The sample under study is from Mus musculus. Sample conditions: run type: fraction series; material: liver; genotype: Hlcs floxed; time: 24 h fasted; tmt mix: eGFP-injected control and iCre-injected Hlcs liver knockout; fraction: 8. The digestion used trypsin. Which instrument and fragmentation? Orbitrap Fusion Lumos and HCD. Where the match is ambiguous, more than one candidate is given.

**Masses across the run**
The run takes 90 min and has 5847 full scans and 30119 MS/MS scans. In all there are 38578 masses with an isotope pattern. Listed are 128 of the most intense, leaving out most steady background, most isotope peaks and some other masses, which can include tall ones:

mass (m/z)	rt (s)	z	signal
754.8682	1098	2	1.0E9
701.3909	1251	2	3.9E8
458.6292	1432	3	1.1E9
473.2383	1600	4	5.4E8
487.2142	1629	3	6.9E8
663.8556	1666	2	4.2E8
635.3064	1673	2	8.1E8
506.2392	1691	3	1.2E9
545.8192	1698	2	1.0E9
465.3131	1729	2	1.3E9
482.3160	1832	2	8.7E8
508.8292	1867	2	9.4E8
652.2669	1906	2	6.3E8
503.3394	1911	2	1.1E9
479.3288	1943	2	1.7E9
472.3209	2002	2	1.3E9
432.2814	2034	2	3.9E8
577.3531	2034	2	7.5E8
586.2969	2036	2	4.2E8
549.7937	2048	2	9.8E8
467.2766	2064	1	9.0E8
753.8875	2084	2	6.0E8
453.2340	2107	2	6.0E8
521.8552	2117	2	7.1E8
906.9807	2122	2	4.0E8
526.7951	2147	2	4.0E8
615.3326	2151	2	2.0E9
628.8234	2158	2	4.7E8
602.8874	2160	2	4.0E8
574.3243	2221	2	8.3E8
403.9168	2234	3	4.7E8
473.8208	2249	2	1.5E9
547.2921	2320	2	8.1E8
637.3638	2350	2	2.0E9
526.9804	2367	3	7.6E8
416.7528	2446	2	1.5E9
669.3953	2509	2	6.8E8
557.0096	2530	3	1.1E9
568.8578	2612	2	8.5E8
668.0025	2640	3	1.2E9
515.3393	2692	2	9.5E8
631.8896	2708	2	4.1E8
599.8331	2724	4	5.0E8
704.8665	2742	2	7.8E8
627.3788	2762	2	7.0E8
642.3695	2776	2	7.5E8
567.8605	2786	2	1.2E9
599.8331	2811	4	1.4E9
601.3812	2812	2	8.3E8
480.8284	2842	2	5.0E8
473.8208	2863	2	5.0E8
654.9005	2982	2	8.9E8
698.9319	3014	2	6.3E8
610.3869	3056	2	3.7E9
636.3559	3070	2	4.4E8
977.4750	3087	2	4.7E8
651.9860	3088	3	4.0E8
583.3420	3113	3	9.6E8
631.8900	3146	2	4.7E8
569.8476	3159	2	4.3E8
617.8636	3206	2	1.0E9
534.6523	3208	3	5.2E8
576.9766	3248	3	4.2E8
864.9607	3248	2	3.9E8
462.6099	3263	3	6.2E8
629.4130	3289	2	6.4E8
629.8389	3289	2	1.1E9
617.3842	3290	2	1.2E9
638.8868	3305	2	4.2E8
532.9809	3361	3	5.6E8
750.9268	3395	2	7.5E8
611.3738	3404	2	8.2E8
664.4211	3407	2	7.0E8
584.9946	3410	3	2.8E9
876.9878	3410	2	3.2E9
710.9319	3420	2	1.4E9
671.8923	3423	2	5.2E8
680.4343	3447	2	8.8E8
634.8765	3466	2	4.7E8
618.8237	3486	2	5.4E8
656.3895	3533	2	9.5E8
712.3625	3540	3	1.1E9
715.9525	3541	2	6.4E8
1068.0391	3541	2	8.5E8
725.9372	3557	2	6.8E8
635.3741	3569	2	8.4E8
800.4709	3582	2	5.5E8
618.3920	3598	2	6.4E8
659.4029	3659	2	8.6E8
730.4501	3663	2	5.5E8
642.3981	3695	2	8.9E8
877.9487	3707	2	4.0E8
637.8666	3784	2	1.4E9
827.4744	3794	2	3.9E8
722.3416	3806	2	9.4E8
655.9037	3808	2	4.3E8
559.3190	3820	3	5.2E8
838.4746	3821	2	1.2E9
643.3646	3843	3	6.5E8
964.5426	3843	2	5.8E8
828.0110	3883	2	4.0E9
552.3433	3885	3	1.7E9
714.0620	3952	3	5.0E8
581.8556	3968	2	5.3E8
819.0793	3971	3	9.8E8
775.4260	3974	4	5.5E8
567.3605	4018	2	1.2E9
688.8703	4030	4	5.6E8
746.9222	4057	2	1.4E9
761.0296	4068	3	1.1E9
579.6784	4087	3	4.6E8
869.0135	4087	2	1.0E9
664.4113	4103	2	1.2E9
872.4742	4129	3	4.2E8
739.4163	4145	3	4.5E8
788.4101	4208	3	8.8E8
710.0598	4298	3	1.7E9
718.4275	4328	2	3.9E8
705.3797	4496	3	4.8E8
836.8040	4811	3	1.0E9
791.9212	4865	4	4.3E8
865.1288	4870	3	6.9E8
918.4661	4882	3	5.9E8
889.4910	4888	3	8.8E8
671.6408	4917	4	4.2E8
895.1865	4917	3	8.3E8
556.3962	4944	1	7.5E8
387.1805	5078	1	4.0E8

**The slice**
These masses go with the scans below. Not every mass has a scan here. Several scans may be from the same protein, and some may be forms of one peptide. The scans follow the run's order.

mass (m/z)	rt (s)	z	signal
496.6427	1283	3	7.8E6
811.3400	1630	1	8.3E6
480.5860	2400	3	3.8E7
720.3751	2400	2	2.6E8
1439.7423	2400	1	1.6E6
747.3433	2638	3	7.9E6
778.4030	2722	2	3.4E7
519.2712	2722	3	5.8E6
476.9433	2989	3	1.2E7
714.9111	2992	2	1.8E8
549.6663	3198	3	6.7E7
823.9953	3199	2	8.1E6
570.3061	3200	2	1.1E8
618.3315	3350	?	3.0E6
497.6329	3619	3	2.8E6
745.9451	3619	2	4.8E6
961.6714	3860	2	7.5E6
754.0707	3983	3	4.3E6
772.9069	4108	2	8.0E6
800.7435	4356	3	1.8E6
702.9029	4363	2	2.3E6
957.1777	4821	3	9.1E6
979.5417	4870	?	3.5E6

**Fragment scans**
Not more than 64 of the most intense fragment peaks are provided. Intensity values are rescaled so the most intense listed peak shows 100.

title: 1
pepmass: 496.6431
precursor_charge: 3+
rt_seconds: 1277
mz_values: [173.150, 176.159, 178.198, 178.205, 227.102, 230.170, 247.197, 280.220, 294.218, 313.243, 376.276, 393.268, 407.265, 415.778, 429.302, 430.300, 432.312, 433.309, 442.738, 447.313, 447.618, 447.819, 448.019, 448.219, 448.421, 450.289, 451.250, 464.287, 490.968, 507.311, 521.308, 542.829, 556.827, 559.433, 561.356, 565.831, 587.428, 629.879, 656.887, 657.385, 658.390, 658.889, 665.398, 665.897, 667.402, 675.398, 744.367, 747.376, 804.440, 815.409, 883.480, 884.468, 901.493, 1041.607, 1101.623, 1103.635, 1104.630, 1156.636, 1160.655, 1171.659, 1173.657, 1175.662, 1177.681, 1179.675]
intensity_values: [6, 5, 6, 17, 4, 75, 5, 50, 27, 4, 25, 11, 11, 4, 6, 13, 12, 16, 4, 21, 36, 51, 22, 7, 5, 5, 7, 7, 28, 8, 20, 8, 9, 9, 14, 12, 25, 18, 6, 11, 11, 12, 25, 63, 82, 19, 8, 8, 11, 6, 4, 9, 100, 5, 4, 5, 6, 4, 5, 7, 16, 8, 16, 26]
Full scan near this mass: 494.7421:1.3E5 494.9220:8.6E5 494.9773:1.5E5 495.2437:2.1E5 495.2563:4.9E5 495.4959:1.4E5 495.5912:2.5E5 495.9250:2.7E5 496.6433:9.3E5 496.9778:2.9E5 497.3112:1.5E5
Top candidate: [+229.1629]-K[+229.1629]PENNAK[+229.1629]
Chance of being right: 99%
Lower-ranked matches: none found
From: CKLF-like MARVEL transmembrane domain-containing protein 6 (Cmtm6, Q9CZ69)
Assignments:
m/z 230.170: whole tag
m/z 294.218: b1^2+
m/z 376.276: y1
m/z 407.265: b3^2+
m/z 429.302: y2-18
m/z 442.738: y6-17^2+
m/z 447.313: y2
m/z 451.250: y6^2+
m/z 464.287: b4^2+
m/z 490.968: precursor-17^3+
m/z 521.308: b5^2+
m/z 556.827: b6^2+
m/z 559.433: a1
m/z 561.356: y3
m/z 587.428: b1
m/z 657.385: y4-18
m/z 675.398: y4
m/z 804.440: y5
m/z 883.480: y6-18
m/z 884.468: y6-17
m/z 901.493: y6
m/z 1041.607: b5

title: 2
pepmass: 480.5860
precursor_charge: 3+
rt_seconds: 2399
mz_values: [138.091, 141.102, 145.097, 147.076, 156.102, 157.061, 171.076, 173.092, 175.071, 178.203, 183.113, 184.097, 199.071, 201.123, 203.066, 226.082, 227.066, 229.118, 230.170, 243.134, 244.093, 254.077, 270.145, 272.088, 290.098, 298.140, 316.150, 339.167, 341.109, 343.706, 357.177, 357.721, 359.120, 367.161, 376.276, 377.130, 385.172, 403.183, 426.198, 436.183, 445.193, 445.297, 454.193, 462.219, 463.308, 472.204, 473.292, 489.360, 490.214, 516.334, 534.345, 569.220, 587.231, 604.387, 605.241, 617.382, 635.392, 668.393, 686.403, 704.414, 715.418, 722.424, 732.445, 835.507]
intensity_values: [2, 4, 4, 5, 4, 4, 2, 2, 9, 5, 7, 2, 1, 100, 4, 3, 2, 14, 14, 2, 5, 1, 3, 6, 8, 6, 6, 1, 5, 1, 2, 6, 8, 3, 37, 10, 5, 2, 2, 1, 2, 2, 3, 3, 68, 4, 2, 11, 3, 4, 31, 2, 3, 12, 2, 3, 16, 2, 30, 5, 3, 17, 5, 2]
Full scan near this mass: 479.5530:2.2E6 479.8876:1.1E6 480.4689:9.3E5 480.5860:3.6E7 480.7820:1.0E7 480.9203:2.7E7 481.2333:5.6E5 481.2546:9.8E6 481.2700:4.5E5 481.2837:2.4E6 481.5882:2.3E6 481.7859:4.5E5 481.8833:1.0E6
Top candidate: DLSSSDLSTASK[+229.1629]
Chance of being right: 99%
Lower-ranked matches: none found
From: Pregnancy zone protein (Pzp, Q61838)
Assignments:
m/z 145.097: internal TA-28
m/z 147.076: internal SS-28
m/z 157.061: internal SS-18
m/z 173.092: internal TA
m/z 175.071: internal SS
m/z 201.123: a2
m/z 203.066: internal SD
m/z 229.118: b2
m/z 230.170: whole tag
m/z 272.088: internal SSD-18
m/z 290.098: internal SSD
m/z 298.140: b3-18
m/z 316.150: b3
m/z 376.276: y1
m/z 377.130: internal SSSD
m/z 385.172: b4-18
m/z 403.183: b4
m/z 445.297: y2-18
m/z 462.219: a5
m/z 463.308: y2
m/z 472.204: b5-18
m/z 490.214: b5
m/z 516.334: y3-18
m/z 534.345: y3
m/z 587.231: b6-18
m/z 605.241: b6
m/z 617.382: y4-18
m/z 635.392: y4
m/z 704.414: y5-18
m/z 722.424: y5
m/z 835.507: y6

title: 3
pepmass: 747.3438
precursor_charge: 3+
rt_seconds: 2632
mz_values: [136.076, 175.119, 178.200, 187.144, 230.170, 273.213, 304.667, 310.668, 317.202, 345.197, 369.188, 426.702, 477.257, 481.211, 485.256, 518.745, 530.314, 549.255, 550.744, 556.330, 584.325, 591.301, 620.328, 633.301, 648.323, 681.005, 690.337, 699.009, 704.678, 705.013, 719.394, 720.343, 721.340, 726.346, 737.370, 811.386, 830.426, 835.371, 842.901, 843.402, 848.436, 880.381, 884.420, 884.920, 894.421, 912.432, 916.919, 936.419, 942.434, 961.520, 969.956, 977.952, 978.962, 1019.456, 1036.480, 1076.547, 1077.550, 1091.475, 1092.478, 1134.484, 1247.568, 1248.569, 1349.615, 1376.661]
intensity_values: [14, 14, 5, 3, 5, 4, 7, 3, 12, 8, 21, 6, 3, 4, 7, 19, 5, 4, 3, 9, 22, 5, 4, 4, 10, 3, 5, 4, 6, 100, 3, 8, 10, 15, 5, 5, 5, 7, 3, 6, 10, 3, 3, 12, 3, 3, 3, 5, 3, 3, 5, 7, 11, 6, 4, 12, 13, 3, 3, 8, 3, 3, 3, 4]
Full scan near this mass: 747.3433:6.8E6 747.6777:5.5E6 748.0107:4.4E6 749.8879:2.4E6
Top candidate: [+229.1629]-DM[+15.9949]GVYTLDM[+15.9949]TDENYRR
Chance of being right: 99%
Lower-ranked matches: none found
From: Cell adhesion molecule CEACAM1 (Ceacam1, P31809)
Assignments:
m/z 136.076: Y immonium
m/z 175.119: y1
m/z 230.170: whole tag
m/z 304.667: y4^2+
m/z 317.202: a1
m/z 345.197: b1
m/z 369.188: y5^2+
m/z 426.702: y6^2+
m/z 477.257: y3-17
m/z 485.256: b3-64
m/z 518.745: y8-64^2+
m/z 549.255: b3
m/z 550.744: y8^2+
m/z 584.325: b4-64
m/z 591.301: y4-17
m/z 620.328: a4
m/z 648.323: b4
m/z 720.343: y5-17
m/z 737.370: y5
m/z 811.386: b5
m/z 835.371: y6-17
m/z 848.436: b6-64
m/z 894.421: b6-18
m/z 912.432: b6
m/z 936.419: y7-17
m/z 961.520: b7-64
m/z 1036.480: y8-64
m/z 1076.547: b8-64
m/z 1077.550: b8-64 M+1

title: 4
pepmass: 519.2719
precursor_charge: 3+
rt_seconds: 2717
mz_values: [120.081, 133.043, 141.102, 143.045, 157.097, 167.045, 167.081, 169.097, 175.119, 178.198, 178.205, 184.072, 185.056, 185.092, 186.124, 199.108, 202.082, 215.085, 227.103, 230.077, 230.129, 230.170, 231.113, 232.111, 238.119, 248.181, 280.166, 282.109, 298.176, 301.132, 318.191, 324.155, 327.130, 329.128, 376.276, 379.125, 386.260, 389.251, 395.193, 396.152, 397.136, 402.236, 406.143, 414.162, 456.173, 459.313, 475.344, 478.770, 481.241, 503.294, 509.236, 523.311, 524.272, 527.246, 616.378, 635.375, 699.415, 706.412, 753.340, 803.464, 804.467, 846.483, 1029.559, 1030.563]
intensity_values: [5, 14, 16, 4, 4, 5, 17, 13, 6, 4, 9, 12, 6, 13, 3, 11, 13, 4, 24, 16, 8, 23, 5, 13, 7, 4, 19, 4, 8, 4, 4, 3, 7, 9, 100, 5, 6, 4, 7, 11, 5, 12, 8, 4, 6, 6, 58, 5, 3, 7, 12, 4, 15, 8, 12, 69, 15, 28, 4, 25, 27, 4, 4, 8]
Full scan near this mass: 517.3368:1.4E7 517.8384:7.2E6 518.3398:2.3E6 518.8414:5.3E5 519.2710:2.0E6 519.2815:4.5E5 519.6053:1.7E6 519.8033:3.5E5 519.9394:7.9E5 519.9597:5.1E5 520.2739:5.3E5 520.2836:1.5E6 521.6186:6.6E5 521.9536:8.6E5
Top candidate: NDPSLPEPAC[+57.0215]VK[+229.1629]
Chance of being right: 99%
Lower-ranked matches: none found
From: Asparagine--tRNA ligase, cytoplasmic (Nars1, Q8BP47)
Assignments:
m/z 133.043: C(cam) immonium
m/z 141.102: internal PA-28
m/z 157.097: internal PS-28
m/z 167.081: internal PS-18
m/z 169.097: internal PA
m/z 185.092: internal PS
m/z 199.108: internal PE-28
m/z 202.082: a2
m/z 227.103: internal PE
m/z 230.077: b2
m/z 230.170: whole tag
m/z 280.166: internal PSL-18
m/z 298.176: internal PSL
m/z 318.191: y3^2+
m/z 324.155: internal PEP
m/z 327.130: b3
m/z 329.128: internal PAC[+57.0215]
m/z 376.276: y1
m/z 395.193: internal PEPA
m/z 396.152: b4-18
m/z 397.136: b4-17
m/z 402.236: y5^2+
m/z 414.162: b4
m/z 475.344: y2
m/z 509.236: b5-18
m/z 524.272: internal PSLPE
m/z 527.246: b5
m/z 635.375: y3
m/z 706.412: y4
m/z 753.340: b7
m/z 803.464: y5
m/z 1029.559: y7

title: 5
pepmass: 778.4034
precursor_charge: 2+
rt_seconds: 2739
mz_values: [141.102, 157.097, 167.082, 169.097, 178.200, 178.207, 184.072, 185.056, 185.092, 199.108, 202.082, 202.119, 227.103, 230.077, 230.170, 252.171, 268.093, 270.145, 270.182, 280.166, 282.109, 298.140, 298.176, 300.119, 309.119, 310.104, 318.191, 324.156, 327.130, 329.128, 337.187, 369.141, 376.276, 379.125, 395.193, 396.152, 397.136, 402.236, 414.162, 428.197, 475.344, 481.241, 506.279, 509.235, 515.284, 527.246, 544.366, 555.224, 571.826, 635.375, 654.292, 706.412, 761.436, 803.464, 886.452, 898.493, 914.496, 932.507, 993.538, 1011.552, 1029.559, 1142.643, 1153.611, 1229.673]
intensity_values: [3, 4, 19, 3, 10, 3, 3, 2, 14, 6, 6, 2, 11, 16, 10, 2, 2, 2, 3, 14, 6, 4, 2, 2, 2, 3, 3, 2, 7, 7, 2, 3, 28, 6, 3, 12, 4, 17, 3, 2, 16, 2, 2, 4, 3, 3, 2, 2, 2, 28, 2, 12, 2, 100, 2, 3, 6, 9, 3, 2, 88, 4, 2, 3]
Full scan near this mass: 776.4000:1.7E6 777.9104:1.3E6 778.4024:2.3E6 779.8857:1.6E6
Same neutral mass as scan 4, at another charge and at about the same time. Recurring here: scan 4's b4, b5, y1, y2, y3, y4, y5 and y7.
Top candidate: NDPSLPEPAC[+57.0215]VK[+229.1629]
Chance of being right: 99%
Lower-ranked matches: none found
From: Asparagine--tRNA ligase, cytoplasmic (Nars1, Q8BP47)
Assignments:
m/z 141.102: internal PA-28
m/z 157.097: internal PS-28
m/z 167.082: internal PS-18
m/z 169.097: internal PA
m/z 185.092: internal PS
m/z 199.108: internal PE-28
m/z 202.082: a2
m/z 227.103: internal PE
m/z 230.077: b2
m/z 230.170: whole tag
m/z 280.166: internal PSL-18
m/z 282.109: internal DPS-18
m/z 298.140: internal EPA
m/z 298.176: internal PSL
m/z 300.119: internal DPS
m/z 309.119: b3-18
m/z 310.104: b3-17
m/z 324.156: internal PEP
m/z 327.130: b3
m/z 329.128: internal PAC[+57.0215]
m/z 376.276: y1
m/z 395.193: internal PEPA
m/z 396.152: b4-18
m/z 397.136: b4-17
m/z 414.162: b4
m/z 428.197: internal PAC[+57.0215]V
m/z 475.344: y2
m/z 506.279: y7-18^2+
m/z 509.235: b5-18
m/z 515.284: y7^2+
m/z 527.246: b5
m/z 555.224: internal PEPAC[+57.0215]
m/z 571.826: y8^2+
m/z 635.375: y3
m/z 654.292: internal PEPAC[+57.0215]V
m/z 706.412: y4
m/z 803.464: y5
m/z 914.496: y6-18
m/z 932.507: y6
m/z 1011.552: y7-18
m/z 1029.559: y7
m/z 1142.643: y8
m/z 1229.673: y9

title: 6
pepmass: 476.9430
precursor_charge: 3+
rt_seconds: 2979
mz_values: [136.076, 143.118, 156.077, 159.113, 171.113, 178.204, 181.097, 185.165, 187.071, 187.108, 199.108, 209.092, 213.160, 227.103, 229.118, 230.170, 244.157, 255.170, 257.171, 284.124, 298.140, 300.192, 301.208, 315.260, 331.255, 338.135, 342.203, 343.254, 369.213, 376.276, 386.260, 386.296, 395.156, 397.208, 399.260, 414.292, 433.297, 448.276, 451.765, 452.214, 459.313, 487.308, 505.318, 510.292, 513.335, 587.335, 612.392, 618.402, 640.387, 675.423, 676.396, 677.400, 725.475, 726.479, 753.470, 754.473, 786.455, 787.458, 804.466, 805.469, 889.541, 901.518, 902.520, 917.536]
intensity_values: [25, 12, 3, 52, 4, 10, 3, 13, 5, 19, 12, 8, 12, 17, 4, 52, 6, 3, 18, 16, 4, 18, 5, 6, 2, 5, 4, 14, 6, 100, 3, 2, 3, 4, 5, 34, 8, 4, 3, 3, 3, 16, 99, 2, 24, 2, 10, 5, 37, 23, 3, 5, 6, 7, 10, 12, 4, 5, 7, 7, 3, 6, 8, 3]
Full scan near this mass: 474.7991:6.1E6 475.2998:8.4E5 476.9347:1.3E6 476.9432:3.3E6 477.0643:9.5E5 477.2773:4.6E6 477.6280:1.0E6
Top candidate: SVIVEPEGIEK[+229.1629]
Chance of being right: 99%
Lower-ranked matches: none found
From: Pregnancy zone protein (Pzp, Q61838)
Assignments:
m/z 143.118: internal GI-28
m/z 159.113: a2
m/z 171.113: internal GI
m/z 185.165: internal VI-28
m/z 187.071: internal EG
m/z 187.108: b2
m/z 199.108: internal EP-28
m/z 209.092: internal EP-18
m/z 213.160: internal VI
m/z 227.103: internal EP
m/z 229.118: internal VE
m/z 230.170: whole tag
m/z 244.157: y2-18^2+
m/z 284.124: internal PEG
m/z 300.192: b3
m/z 342.203: internal IVE
m/z 376.276: y1
m/z 397.208: internal PEGI
m/z 399.260: b4
m/z 487.308: y2-18
m/z 505.318: y2
m/z 510.292: b5-18
m/z 618.402: y3
m/z 675.423: y4
m/z 786.455: y5-18
m/z 804.466: y5
m/z 805.469: y5 M+1
m/z 901.518: y6

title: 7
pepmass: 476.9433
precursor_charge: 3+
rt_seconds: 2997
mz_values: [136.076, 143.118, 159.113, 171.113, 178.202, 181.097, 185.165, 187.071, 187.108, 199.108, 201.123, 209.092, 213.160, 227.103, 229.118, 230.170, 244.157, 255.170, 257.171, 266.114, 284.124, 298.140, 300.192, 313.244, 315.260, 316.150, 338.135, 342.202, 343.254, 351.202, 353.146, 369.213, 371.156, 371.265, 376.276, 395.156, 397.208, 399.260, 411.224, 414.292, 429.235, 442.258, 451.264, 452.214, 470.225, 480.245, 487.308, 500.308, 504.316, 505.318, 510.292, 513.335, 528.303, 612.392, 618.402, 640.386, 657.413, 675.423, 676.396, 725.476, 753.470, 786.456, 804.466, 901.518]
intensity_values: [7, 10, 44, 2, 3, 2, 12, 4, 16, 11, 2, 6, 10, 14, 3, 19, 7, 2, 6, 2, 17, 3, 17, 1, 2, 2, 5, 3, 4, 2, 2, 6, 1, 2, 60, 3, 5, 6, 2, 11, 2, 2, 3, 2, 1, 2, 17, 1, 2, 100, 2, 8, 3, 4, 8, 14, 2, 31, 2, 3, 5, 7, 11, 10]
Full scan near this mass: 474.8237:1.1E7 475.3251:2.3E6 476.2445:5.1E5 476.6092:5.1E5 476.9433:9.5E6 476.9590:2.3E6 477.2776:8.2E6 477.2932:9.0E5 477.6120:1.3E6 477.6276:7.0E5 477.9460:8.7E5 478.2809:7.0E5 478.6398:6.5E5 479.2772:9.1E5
The same precursor as scan 6 and at about the same time. Shared peaks include scan 6's b3, b4, y1, y2, y3, y4, y5 and y6.
Top candidate: SVIVEPEGIEK[+229.1629]
Chance of being right: 99%
Lower-ranked matches: none found
From: Pregnancy zone protein (Pzp, Q61838)
Assignments:
m/z 143.118: internal GI-28
m/z 159.113: a2
m/z 171.113: internal GI
m/z 185.165: internal VI-28
m/z 187.071: internal EG
m/z 187.108: b2
m/z 199.108: internal EP-28
m/z 201.123: internal VE-28
m/z 209.092: internal EP-18
m/z 213.160: internal VI
m/z 227.103: internal EP
m/z 229.118: internal VE
m/z 230.170: whole tag
m/z 244.157: y2-18^2+
m/z 266.114: internal PEG-18
m/z 284.124: internal PEG
m/z 300.192: b3
m/z 342.202: internal IVE
m/z 371.265: a4
m/z 376.276: y1
m/z 397.208: internal PEGI
m/z 399.260: b4
m/z 442.258: y6-18^2+
m/z 451.264: y6^2+
m/z 487.308: y2-18
m/z 500.308: a5
m/z 505.318: y2
m/z 510.292: b5-18
m/z 528.303: b5
m/z 618.402: y3
m/z 657.413: y4-18
m/z 675.423: y4
m/z 786.456: y5-18
m/z 804.466: y5
m/z 901.518: y6

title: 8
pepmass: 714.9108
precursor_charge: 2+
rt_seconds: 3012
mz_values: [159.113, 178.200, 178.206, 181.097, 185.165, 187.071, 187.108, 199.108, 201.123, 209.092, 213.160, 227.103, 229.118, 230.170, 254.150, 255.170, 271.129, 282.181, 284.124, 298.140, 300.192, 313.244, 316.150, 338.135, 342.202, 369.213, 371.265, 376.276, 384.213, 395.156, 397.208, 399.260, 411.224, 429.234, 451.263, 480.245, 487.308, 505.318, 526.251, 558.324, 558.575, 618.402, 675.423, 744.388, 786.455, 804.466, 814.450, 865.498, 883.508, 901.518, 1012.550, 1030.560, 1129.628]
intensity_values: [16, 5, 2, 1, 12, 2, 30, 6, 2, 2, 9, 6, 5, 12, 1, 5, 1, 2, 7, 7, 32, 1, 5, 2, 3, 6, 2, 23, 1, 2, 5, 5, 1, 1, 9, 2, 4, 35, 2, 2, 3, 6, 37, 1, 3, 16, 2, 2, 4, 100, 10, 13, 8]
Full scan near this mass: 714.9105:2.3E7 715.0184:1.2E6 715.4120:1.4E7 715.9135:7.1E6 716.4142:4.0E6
Same neutral mass as scan 6, in a different charge state. The peaks in common include that scan's b3, b4, y1, y2, y3, y4, y5 and y6.
Top candidate: SVIVEPEGIEK[+229.1629]
Chance of being right: 99%
Lower-ranked matches: none found
From: Pregnancy zone protein (Pzp, Q61838)
Assignments:
m/z 159.113: a2
m/z 185.165: internal VI-28
m/z 187.071: internal EG
m/z 187.108: b2
m/z 199.108: internal EP-28
m/z 201.123: internal VE-28
m/z 209.092: internal EP-18
m/z 213.160: internal VI
m/z 227.103: internal EP
m/z 229.118: internal VE
m/z 230.170: whole tag
m/z 282.181: b3-18
m/z 284.124: internal PEG
m/z 300.192: b3
m/z 342.202: internal IVE
m/z 371.265: a4
m/z 376.276: y1
m/z 397.208: internal PEGI
m/z 399.260: b4
m/z 451.263: y6^2+
m/z 487.308: y2-18
m/z 505.318: y2
m/z 526.251: internal PEGIE
m/z 618.402: y3
m/z 675.423: y4
m/z 786.455: y5-18
m/z 804.466: y5
m/z 883.508: y6-18
m/z 901.518: y6
m/z 1012.550: y7-18
m/z 1030.560: y7
m/z 1129.628: y8

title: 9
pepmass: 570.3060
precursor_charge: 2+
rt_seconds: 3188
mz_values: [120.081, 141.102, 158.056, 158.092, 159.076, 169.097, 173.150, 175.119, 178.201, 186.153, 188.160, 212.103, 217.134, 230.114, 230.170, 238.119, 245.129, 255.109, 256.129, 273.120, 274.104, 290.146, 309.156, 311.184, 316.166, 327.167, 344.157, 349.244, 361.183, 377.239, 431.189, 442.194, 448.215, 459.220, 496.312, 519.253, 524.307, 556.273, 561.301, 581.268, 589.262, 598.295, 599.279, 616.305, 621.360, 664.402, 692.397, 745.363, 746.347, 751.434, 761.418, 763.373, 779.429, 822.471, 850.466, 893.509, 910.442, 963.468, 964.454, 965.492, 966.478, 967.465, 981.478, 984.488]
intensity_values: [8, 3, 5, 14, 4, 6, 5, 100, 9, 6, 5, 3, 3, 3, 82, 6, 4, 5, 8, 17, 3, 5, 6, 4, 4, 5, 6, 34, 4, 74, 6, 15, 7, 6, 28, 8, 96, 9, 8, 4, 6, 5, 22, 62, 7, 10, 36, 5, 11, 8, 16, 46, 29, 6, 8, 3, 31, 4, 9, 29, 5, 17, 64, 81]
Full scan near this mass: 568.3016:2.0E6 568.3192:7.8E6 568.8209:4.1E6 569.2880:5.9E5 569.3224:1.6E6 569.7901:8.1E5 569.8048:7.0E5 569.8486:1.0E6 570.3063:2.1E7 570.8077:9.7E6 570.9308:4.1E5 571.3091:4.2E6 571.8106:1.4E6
Top candidate: [+229.1629]-FFPASADR
Chance of being right: 99%
Lower-ranked matches: none found
From: Protein disulfide-isomerase (P4hb, P09103)
Assignments:
m/z 120.081: F immonium
m/z 141.102: internal PA-28
m/z 158.092: y1-17
m/z 159.076: internal AS
m/z 169.097: internal PA
m/z 175.119: y1
m/z 212.103: internal ASA-18
m/z 217.134: internal FP-28
m/z 230.114: internal ASA
m/z 230.170: whole tag
m/z 238.119: internal PAS-18
m/z 245.129: internal FP
m/z 256.129: internal PAS
m/z 273.120: y2-17
m/z 274.104: internal SAD
m/z 290.146: y2
m/z 316.166: internal FPA
m/z 327.167: internal PASA
m/z 344.157: y3-17
m/z 349.244: a1
m/z 361.183: y3
m/z 377.239: b1
m/z 431.189: y4-17
m/z 442.194: internal PASAD
m/z 448.215: y4
m/z 496.312: a2
m/z 519.253: y5
m/z 524.307: b2
m/z 561.301: precursor-18^2+
m/z 598.295: y6-18
m/z 599.279: y6-17
m/z 616.305: y6
m/z 621.360: b3
m/z 664.402: a4
m/z 692.397: b4
m/z 745.363: y7-18
m/z 746.347: y7-17
m/z 751.434: a5
m/z 761.418: b5-18
m/z 763.373: y7
m/z 779.429: b5
m/z 822.471: a6
m/z 850.466: b6
m/z 965.492: b7

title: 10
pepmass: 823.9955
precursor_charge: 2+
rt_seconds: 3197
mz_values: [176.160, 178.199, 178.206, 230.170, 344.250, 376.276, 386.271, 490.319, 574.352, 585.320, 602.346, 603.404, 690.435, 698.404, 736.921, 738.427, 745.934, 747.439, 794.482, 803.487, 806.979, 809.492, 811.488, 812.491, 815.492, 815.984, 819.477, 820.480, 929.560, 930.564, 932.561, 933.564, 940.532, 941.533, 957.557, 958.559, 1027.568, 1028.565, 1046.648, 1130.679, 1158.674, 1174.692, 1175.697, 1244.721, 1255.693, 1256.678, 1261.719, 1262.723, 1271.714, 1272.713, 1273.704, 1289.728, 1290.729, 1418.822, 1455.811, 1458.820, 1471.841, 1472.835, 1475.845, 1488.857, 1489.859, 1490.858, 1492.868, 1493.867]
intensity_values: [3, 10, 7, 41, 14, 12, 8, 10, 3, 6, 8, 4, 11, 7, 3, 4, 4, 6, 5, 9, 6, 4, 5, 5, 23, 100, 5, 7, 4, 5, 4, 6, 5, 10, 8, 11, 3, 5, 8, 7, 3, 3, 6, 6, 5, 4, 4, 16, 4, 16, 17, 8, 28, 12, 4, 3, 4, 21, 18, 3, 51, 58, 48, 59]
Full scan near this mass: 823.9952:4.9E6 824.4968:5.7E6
Top candidate: [+229.1629]-RSELLESLNK[+229.1629]
Chance of being right: 99%
Lower-ranked matches: none found
From: Pregnancy zone protein (Pzp, Q61838)
Assignments:
m/z 230.170: whole tag
m/z 376.276: y1
m/z 386.271: b1
m/z 490.319: y2
m/z 574.352: a3
m/z 585.320: b3-17
m/z 602.346: b3
m/z 603.404: y3
m/z 690.435: y4
m/z 698.404: b4-17
m/z 811.488: b5-17
m/z 819.477: y5
m/z 929.560: a6
m/z 932.561: y6
m/z 940.532: b6-17
m/z 957.557: b6
m/z 1027.568: b7-17
m/z 1174.692: y8
m/z 1261.719: y9
m/z 1271.714: b9

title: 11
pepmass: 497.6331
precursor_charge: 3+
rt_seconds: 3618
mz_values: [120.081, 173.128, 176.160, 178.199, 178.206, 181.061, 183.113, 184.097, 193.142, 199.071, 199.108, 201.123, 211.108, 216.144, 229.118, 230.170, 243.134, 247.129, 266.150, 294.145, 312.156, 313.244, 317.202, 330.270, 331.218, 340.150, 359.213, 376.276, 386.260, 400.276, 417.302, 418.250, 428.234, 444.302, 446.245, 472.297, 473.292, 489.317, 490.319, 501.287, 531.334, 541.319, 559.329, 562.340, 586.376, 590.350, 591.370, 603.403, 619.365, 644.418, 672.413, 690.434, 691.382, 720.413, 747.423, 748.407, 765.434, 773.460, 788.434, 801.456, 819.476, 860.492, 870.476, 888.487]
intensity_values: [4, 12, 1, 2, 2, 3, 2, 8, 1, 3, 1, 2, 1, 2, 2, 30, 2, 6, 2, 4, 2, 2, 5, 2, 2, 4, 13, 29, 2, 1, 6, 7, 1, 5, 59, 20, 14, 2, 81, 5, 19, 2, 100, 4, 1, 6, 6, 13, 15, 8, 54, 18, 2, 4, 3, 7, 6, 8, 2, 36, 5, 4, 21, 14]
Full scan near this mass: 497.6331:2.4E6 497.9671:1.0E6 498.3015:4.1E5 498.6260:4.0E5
Against scan 10, this peptide measures about 156.10 Da lighter. Shared peaks include scan 10's y1, y2, y3, y4 and y5. Shifted by that mass: that scan's b3 to 446.245 (b2 here), b6 to 801.456 (b5 here).
Top candidate: [+229.1629]-SELLESLNK[+229.1629]
Chance of being right: 99%
Lower-ranked matches: none found
From: Pregnancy zone protein (Pzp, Q61838)
Assignments:
m/z 173.128: internal SL-28
m/z 183.113: internal SL-18
m/z 201.123: internal SL
m/z 230.170: whole tag
m/z 243.134: internal EL
m/z 317.202: b1
m/z 376.276: y1
m/z 418.250: a2
m/z 428.234: b2-18
m/z 446.245: b2
m/z 473.292: y2-17
m/z 490.319: y2
m/z 531.334: a3
m/z 541.319: b3-18
m/z 559.329: b3
m/z 586.376: y3-17
m/z 603.403: y3
m/z 644.418: a4
m/z 672.413: b4
m/z 690.434: y4
m/z 773.460: a5
m/z 801.456: b5
m/z 819.476: y5
m/z 860.492: a6
m/z 870.476: b6-18
m/z 888.487: b6

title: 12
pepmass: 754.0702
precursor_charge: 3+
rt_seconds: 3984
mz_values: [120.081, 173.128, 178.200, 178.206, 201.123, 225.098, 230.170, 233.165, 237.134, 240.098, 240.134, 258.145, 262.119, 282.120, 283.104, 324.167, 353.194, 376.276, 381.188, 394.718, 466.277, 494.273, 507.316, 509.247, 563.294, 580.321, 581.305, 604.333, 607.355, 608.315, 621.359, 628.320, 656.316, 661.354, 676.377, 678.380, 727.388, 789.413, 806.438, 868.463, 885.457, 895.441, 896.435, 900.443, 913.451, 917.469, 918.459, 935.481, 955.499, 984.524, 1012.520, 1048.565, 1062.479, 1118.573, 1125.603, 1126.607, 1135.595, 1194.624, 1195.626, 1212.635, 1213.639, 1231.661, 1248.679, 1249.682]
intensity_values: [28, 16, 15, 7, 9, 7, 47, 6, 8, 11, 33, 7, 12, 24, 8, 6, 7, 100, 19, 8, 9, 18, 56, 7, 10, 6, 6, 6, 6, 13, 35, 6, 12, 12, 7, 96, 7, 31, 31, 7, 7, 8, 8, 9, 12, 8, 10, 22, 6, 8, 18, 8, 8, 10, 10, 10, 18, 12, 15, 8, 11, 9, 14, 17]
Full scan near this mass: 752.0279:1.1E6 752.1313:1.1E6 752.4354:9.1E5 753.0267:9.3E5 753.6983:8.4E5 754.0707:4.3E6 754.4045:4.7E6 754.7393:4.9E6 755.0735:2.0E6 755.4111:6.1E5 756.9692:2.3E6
Top candidate: GSIFNLGSHVLSLEQGNMK[+229.1629]
Chance of being right: 99%
Lower-ranked matches: none found
From: Pregnancy zone protein (Pzp, Q61838)
Assignments:
m/z 120.081: F immonium
m/z 173.128: internal SI-28
m/z 201.123: internal SI
m/z 225.098: internal SH
m/z 230.170: whole tag
m/z 237.134: internal HV
m/z 240.134: b3-18
m/z 258.145: b3
m/z 262.119: internal FN
m/z 282.120: internal GSH
m/z 324.167: internal SHV
m/z 376.276: y1
m/z 381.188: internal GSHV
m/z 507.316: y2
m/z 604.333: y3-17
m/z 621.359: y3
m/z 661.354: y4-17
m/z 678.380: y4
m/z 789.413: y5-17
m/z 806.438: y5
m/z 885.457: a9
m/z 895.441: b9-18
m/z 913.451: b9
m/z 917.469: y6-18
m/z 918.459: y6-17
m/z 935.481: y6
m/z 984.524: a10
m/z 1012.520: b10
m/z 1048.565: y7
m/z 1118.573: y8-17
m/z 1125.603: b11
m/z 1126.607: b11 M+1
m/z 1135.595: y8
m/z 1194.624: b12-18
m/z 1195.626: b12-18 M+1
m/z 1212.635: b12
m/z 1213.639: b12 M+1
m/z 1231.661: y9-17
m/z 1248.679: y9
m/z 1249.682: y9 M+1

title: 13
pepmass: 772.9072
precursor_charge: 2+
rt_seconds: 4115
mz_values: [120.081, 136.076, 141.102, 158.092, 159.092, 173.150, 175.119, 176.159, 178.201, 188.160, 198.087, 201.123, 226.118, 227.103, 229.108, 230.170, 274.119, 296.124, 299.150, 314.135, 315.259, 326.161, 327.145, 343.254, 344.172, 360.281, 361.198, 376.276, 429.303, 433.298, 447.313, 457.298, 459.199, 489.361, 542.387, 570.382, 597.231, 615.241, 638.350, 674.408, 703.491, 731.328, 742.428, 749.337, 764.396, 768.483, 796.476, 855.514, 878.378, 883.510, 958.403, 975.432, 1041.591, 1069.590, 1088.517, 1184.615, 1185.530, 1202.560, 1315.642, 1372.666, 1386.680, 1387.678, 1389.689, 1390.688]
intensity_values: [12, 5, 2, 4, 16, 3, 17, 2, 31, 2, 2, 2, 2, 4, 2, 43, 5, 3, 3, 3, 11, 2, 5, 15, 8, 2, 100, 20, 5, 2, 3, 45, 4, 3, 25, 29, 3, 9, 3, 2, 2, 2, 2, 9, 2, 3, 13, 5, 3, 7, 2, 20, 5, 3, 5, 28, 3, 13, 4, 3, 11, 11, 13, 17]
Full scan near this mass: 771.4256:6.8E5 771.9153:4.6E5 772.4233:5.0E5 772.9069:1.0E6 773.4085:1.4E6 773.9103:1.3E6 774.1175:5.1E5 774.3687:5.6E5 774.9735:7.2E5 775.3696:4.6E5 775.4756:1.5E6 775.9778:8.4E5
Top candidate: [+229.1629]-LNLPESWDWR
Chance of being right: 99%
Lower-ranked matches: none found
From: Dipeptidyl peptidase 1 (Ctsc, P97821)
Assignments:
m/z 158.092: y1-17
m/z 159.092: W immonium
m/z 175.119: y1
m/z 227.103: internal PE
m/z 230.170: whole tag
m/z 274.119: internal SW
m/z 296.124: internal PES-18
m/z 314.135: internal PES
m/z 315.259: a1
m/z 343.254: b1
m/z 344.172: y2-17
m/z 361.198: y2
m/z 429.303: a2
m/z 457.298: b2
m/z 459.199: y3-17
m/z 542.387: a3
m/z 570.382: b3
m/z 615.241: internal PESWD
m/z 731.328: y5-18
m/z 749.337: y5
m/z 764.396: precursor-17^2+
m/z 768.483: a5
m/z 796.476: b5
m/z 855.514: a6
m/z 878.378: y6
m/z 883.510: b6
m/z 958.403: y7-17
m/z 975.432: y7
m/z 1041.591: a7
m/z 1069.590: b7
m/z 1088.517: y8
m/z 1184.615: b8
m/z 1185.530: y9-17
m/z 1202.560: y9

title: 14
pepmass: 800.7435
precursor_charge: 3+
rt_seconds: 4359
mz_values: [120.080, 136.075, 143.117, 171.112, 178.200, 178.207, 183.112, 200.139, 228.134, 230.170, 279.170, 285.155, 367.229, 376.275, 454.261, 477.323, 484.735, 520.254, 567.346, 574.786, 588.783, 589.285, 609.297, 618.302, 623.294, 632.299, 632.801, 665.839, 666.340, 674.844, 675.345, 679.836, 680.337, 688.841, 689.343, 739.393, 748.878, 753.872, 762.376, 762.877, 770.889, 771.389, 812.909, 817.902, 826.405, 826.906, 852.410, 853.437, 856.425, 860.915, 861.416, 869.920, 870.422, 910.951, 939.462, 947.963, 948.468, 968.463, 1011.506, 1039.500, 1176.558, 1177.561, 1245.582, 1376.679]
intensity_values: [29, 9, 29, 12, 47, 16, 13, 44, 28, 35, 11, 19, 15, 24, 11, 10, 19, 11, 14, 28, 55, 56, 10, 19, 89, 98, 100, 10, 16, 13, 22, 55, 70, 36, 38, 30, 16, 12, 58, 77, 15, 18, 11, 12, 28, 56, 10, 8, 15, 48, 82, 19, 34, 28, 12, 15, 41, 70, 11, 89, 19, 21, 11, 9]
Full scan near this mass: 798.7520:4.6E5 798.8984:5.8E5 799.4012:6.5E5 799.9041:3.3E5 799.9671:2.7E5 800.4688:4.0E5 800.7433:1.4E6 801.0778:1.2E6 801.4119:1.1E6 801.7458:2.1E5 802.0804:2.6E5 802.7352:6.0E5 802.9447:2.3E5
Top candidate: [+229.1629]-HSLGDNDAHSIFQSVGINIF
Chance of being right: 99%
Lower-ranked matches: none found
From: Pregnancy zone protein (Pzp, Q61838)
Assignments:
m/z 120.080: F immonium
m/z 143.117: internal LG-28
m/z 171.112: internal LG
m/z 200.139: internal IN-28
m/z 228.134: internal IN
m/z 230.170: whole tag
m/z 279.170: y2
m/z 285.155: internal GIN
m/z 367.229: b1
m/z 454.261: b2
m/z 484.735: b7^2+
m/z 520.254: b8^2+
m/z 567.346: b3
m/z 588.783: b9^2+
m/z 589.285: b9^2+ M+1
m/z 623.294: b10-18^2+
m/z 632.299: b10^2+
m/z 632.801: b10^2+ M+1
m/z 679.836: b11-18^2+
m/z 680.337: b11-18^2+ M+1
m/z 688.841: b11^2+
m/z 689.343: b11^2+ M+1
m/z 739.393: b5
m/z 762.376: b12^2+
m/z 762.877: b12^2+ M+1
m/z 826.405: b13^2+
m/z 826.906: b13^2+ M+1
m/z 853.437: b6
m/z 860.915: b14-18^2+
m/z 861.416: b14-18^2+ M+1
m/z 869.920: b14^2+
m/z 870.422: b14^2+ M+1
m/z 947.963: b16^2+
m/z 968.463: b7
m/z 1011.506: a8
m/z 1039.500: b8
m/z 1176.558: b9
m/z 1177.561: b9 M+1
m/z 1245.582: b10-18
m/z 1376.679: b11

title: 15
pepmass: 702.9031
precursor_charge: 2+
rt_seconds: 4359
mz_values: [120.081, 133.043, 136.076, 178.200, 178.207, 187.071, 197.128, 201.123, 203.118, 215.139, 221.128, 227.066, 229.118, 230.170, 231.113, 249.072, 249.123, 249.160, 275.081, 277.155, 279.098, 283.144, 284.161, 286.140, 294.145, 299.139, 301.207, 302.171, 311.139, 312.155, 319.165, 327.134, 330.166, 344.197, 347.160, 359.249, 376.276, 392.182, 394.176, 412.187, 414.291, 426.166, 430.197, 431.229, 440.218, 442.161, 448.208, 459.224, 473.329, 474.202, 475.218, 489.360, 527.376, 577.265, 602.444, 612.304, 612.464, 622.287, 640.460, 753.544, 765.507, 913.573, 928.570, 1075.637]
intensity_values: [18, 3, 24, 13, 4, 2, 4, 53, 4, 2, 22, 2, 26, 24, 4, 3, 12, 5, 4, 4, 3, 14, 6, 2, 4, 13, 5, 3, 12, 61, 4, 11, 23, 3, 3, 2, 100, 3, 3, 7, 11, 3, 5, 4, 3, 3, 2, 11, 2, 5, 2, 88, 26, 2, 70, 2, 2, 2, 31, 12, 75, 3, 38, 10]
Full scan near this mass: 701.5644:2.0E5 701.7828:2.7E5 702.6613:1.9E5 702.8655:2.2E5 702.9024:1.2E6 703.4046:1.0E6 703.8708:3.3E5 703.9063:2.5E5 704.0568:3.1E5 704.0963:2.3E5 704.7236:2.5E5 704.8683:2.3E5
Top candidate: DLTFYYLIK[+229.1629]
Chance of being right: 99%
Lower-ranked matches: none found
From: Pregnancy zone protein (Pzp, Q61838)
Assignments:
m/z 120.081: F immonium
m/z 136.076: Y immonium
m/z 197.128: internal LT-18
m/z 201.123: a2
m/z 215.139: internal LT
m/z 221.128: internal TF-28
m/z 229.118: b2
m/z 230.170: whole tag
m/z 231.113: internal TF-18
m/z 249.123: internal TF
m/z 249.160: internal YL-28
m/z 277.155: internal YL
m/z 283.144: internal FY-28
m/z 299.139: internal YY-28
m/z 302.171: a3
m/z 311.139: internal FY
m/z 312.155: b3-18
m/z 327.134: internal YY
m/z 330.166: b3
m/z 359.249: y1-17
m/z 376.276: y1
m/z 394.176: internal TFY-18
m/z 412.187: internal TFY
m/z 440.218: internal YYL
m/z 459.224: b4-18
m/z 474.202: internal FYY
m/z 489.360: y2
m/z 602.444: y3
m/z 622.287: b5-18
m/z 765.507: y4
m/z 928.570: y5
m/z 1075.637: y6

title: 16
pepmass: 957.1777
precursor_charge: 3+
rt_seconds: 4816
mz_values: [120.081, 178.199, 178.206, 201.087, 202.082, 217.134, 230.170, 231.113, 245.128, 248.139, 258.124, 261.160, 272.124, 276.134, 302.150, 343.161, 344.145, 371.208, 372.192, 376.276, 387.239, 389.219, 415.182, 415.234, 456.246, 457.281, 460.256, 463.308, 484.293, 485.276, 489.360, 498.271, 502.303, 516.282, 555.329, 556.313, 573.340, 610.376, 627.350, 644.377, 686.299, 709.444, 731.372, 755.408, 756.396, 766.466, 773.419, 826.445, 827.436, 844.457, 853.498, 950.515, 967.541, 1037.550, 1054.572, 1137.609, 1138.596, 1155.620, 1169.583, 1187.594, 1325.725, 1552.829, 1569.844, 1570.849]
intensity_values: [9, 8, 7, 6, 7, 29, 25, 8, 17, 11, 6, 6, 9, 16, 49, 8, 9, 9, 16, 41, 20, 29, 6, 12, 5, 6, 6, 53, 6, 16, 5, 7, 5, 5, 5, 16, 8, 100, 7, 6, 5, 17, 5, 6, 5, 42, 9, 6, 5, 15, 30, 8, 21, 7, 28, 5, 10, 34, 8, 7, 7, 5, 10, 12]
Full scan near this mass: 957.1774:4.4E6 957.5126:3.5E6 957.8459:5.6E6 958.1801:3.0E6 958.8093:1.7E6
Top candidate: QFLLAAEAIDDIPFGITSNSGVFSK[+229.1629]
Chance of being right: 99%
Lower-ranked matches: none found
From: Protein disulfide-isomerase (P4hb, P09103)
Assignments:
m/z 120.081: F immonium
m/z 201.087: internal AE
m/z 202.082: internal SN
m/z 217.134: internal PF-28
m/z 230.170: whole tag
m/z 245.128: internal PF
m/z 248.139: a2
m/z 258.124: b2-18
m/z 261.160: internal FL
m/z 272.124: internal AAE
m/z 276.134: b2
m/z 302.150: internal PFG
m/z 343.161: internal AAEA
m/z 344.145: internal IDD
m/z 371.208: b3-18
m/z 372.192: b3-17
m/z 376.276: y1
m/z 389.219: b3
m/z 415.182: internal AIDD
m/z 415.234: internal IPFG
m/z 463.308: y2
m/z 484.293: b4-18
m/z 485.276: b4-17
m/z 502.303: b4
m/z 516.282: internal PFGIT
m/z 555.329: b5-18
m/z 556.313: b5-17
m/z 573.340: b5
m/z 610.376: y3
m/z 627.350: b6-17
m/z 644.377: b6
m/z 709.444: y4
m/z 755.408: b7-18
m/z 756.396: b7-17
m/z 766.466: y5
m/z 773.419: b7
m/z 826.445: b8-18
m/z 827.436: b8-17
m/z 844.457: b8
m/z 853.498: y6
m/z 950.515: y7-17
m/z 967.541: y7
m/z 1037.550: y8-17
m/z 1054.572: y8
m/z 1137.609: y9-18
m/z 1138.596: y9-17
m/z 1155.620: y9
m/z 1169.583: b11-18
m/z 1187.594: b11
m/z 1325.725: y11
m/z 1552.829: y13-17
m/z 1569.844: y13
m/z 1570.849: y13 M+1

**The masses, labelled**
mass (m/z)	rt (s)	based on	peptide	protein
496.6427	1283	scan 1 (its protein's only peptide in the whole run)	[+229.1629]-K[+229.1629]PENNAK[+229.1629]	Cmtm6 (rests on one peptide)
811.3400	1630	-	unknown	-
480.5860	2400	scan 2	DLSSSDLSTASK[+229.1629]	Pzp
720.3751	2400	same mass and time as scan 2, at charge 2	DLSSSDLSTASK[+229.1629]	Pzp
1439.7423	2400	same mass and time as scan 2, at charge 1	DLSSSDLSTASK[+229.1629]	Pzp
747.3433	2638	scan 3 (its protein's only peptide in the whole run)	[+229.1629]-DM[+15.9949]GVYTLDM[+15.9949]TDENYRR	Ceacam1 (rests on one peptide)
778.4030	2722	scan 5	NDPSLPEPAC[+57.0215]VK[+229.1629]	Nars1
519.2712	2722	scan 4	NDPSLPEPAC[+57.0215]VK[+229.1629]	Nars1
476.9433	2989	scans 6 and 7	SVIVEPEGIEK[+229.1629]	Pzp
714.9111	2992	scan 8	SVIVEPEGIEK[+229.1629]	Pzp
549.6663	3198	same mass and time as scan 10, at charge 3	[+229.1629]-RSELLESLNK[+229.1629]	Pzp
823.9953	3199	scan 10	[+229.1629]-RSELLESLNK[+229.1629]	Pzp
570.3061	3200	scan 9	[+229.1629]-FFPASADR	P4hb
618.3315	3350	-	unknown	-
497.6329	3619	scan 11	[+229.1629]-SELLESLNK[+229.1629]	Pzp
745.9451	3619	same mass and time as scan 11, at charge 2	[+229.1629]-SELLESLNK[+229.1629]	Pzp
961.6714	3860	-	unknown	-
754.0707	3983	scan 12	GSIFNLGSHVLSLEQGNMK[+229.1629]	Pzp
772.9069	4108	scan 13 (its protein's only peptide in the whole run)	[+229.1629]-LNLPESWDWR	Ctsc (rests on one peptide)
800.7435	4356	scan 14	[+229.1629]-HSLGDNDAHSIFQSVGINIF	Pzp
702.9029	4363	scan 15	DLTFYYLIK[+229.1629]	Pzp
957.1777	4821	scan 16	QFLLAAEAIDDIPFGITSNSGVFSK[+229.1629]	P4hb
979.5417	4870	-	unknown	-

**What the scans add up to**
- Scans 2, 6, 7, 8, 10, 11, 12, 14 and 15: 7 peptides of Pregnancy zone protein (Pzp, Q61838). These scans cover residues 491-499, 502-520, 659-678, 914-924, 1175-1184 and 1240-1251 of its 1495 residues.
- Scans 9 and 16: 2 peptides of Protein disulfide-isomerase (P4hb, P09103). These scans cover residues 173-197 and 447-454 of its 509 residues.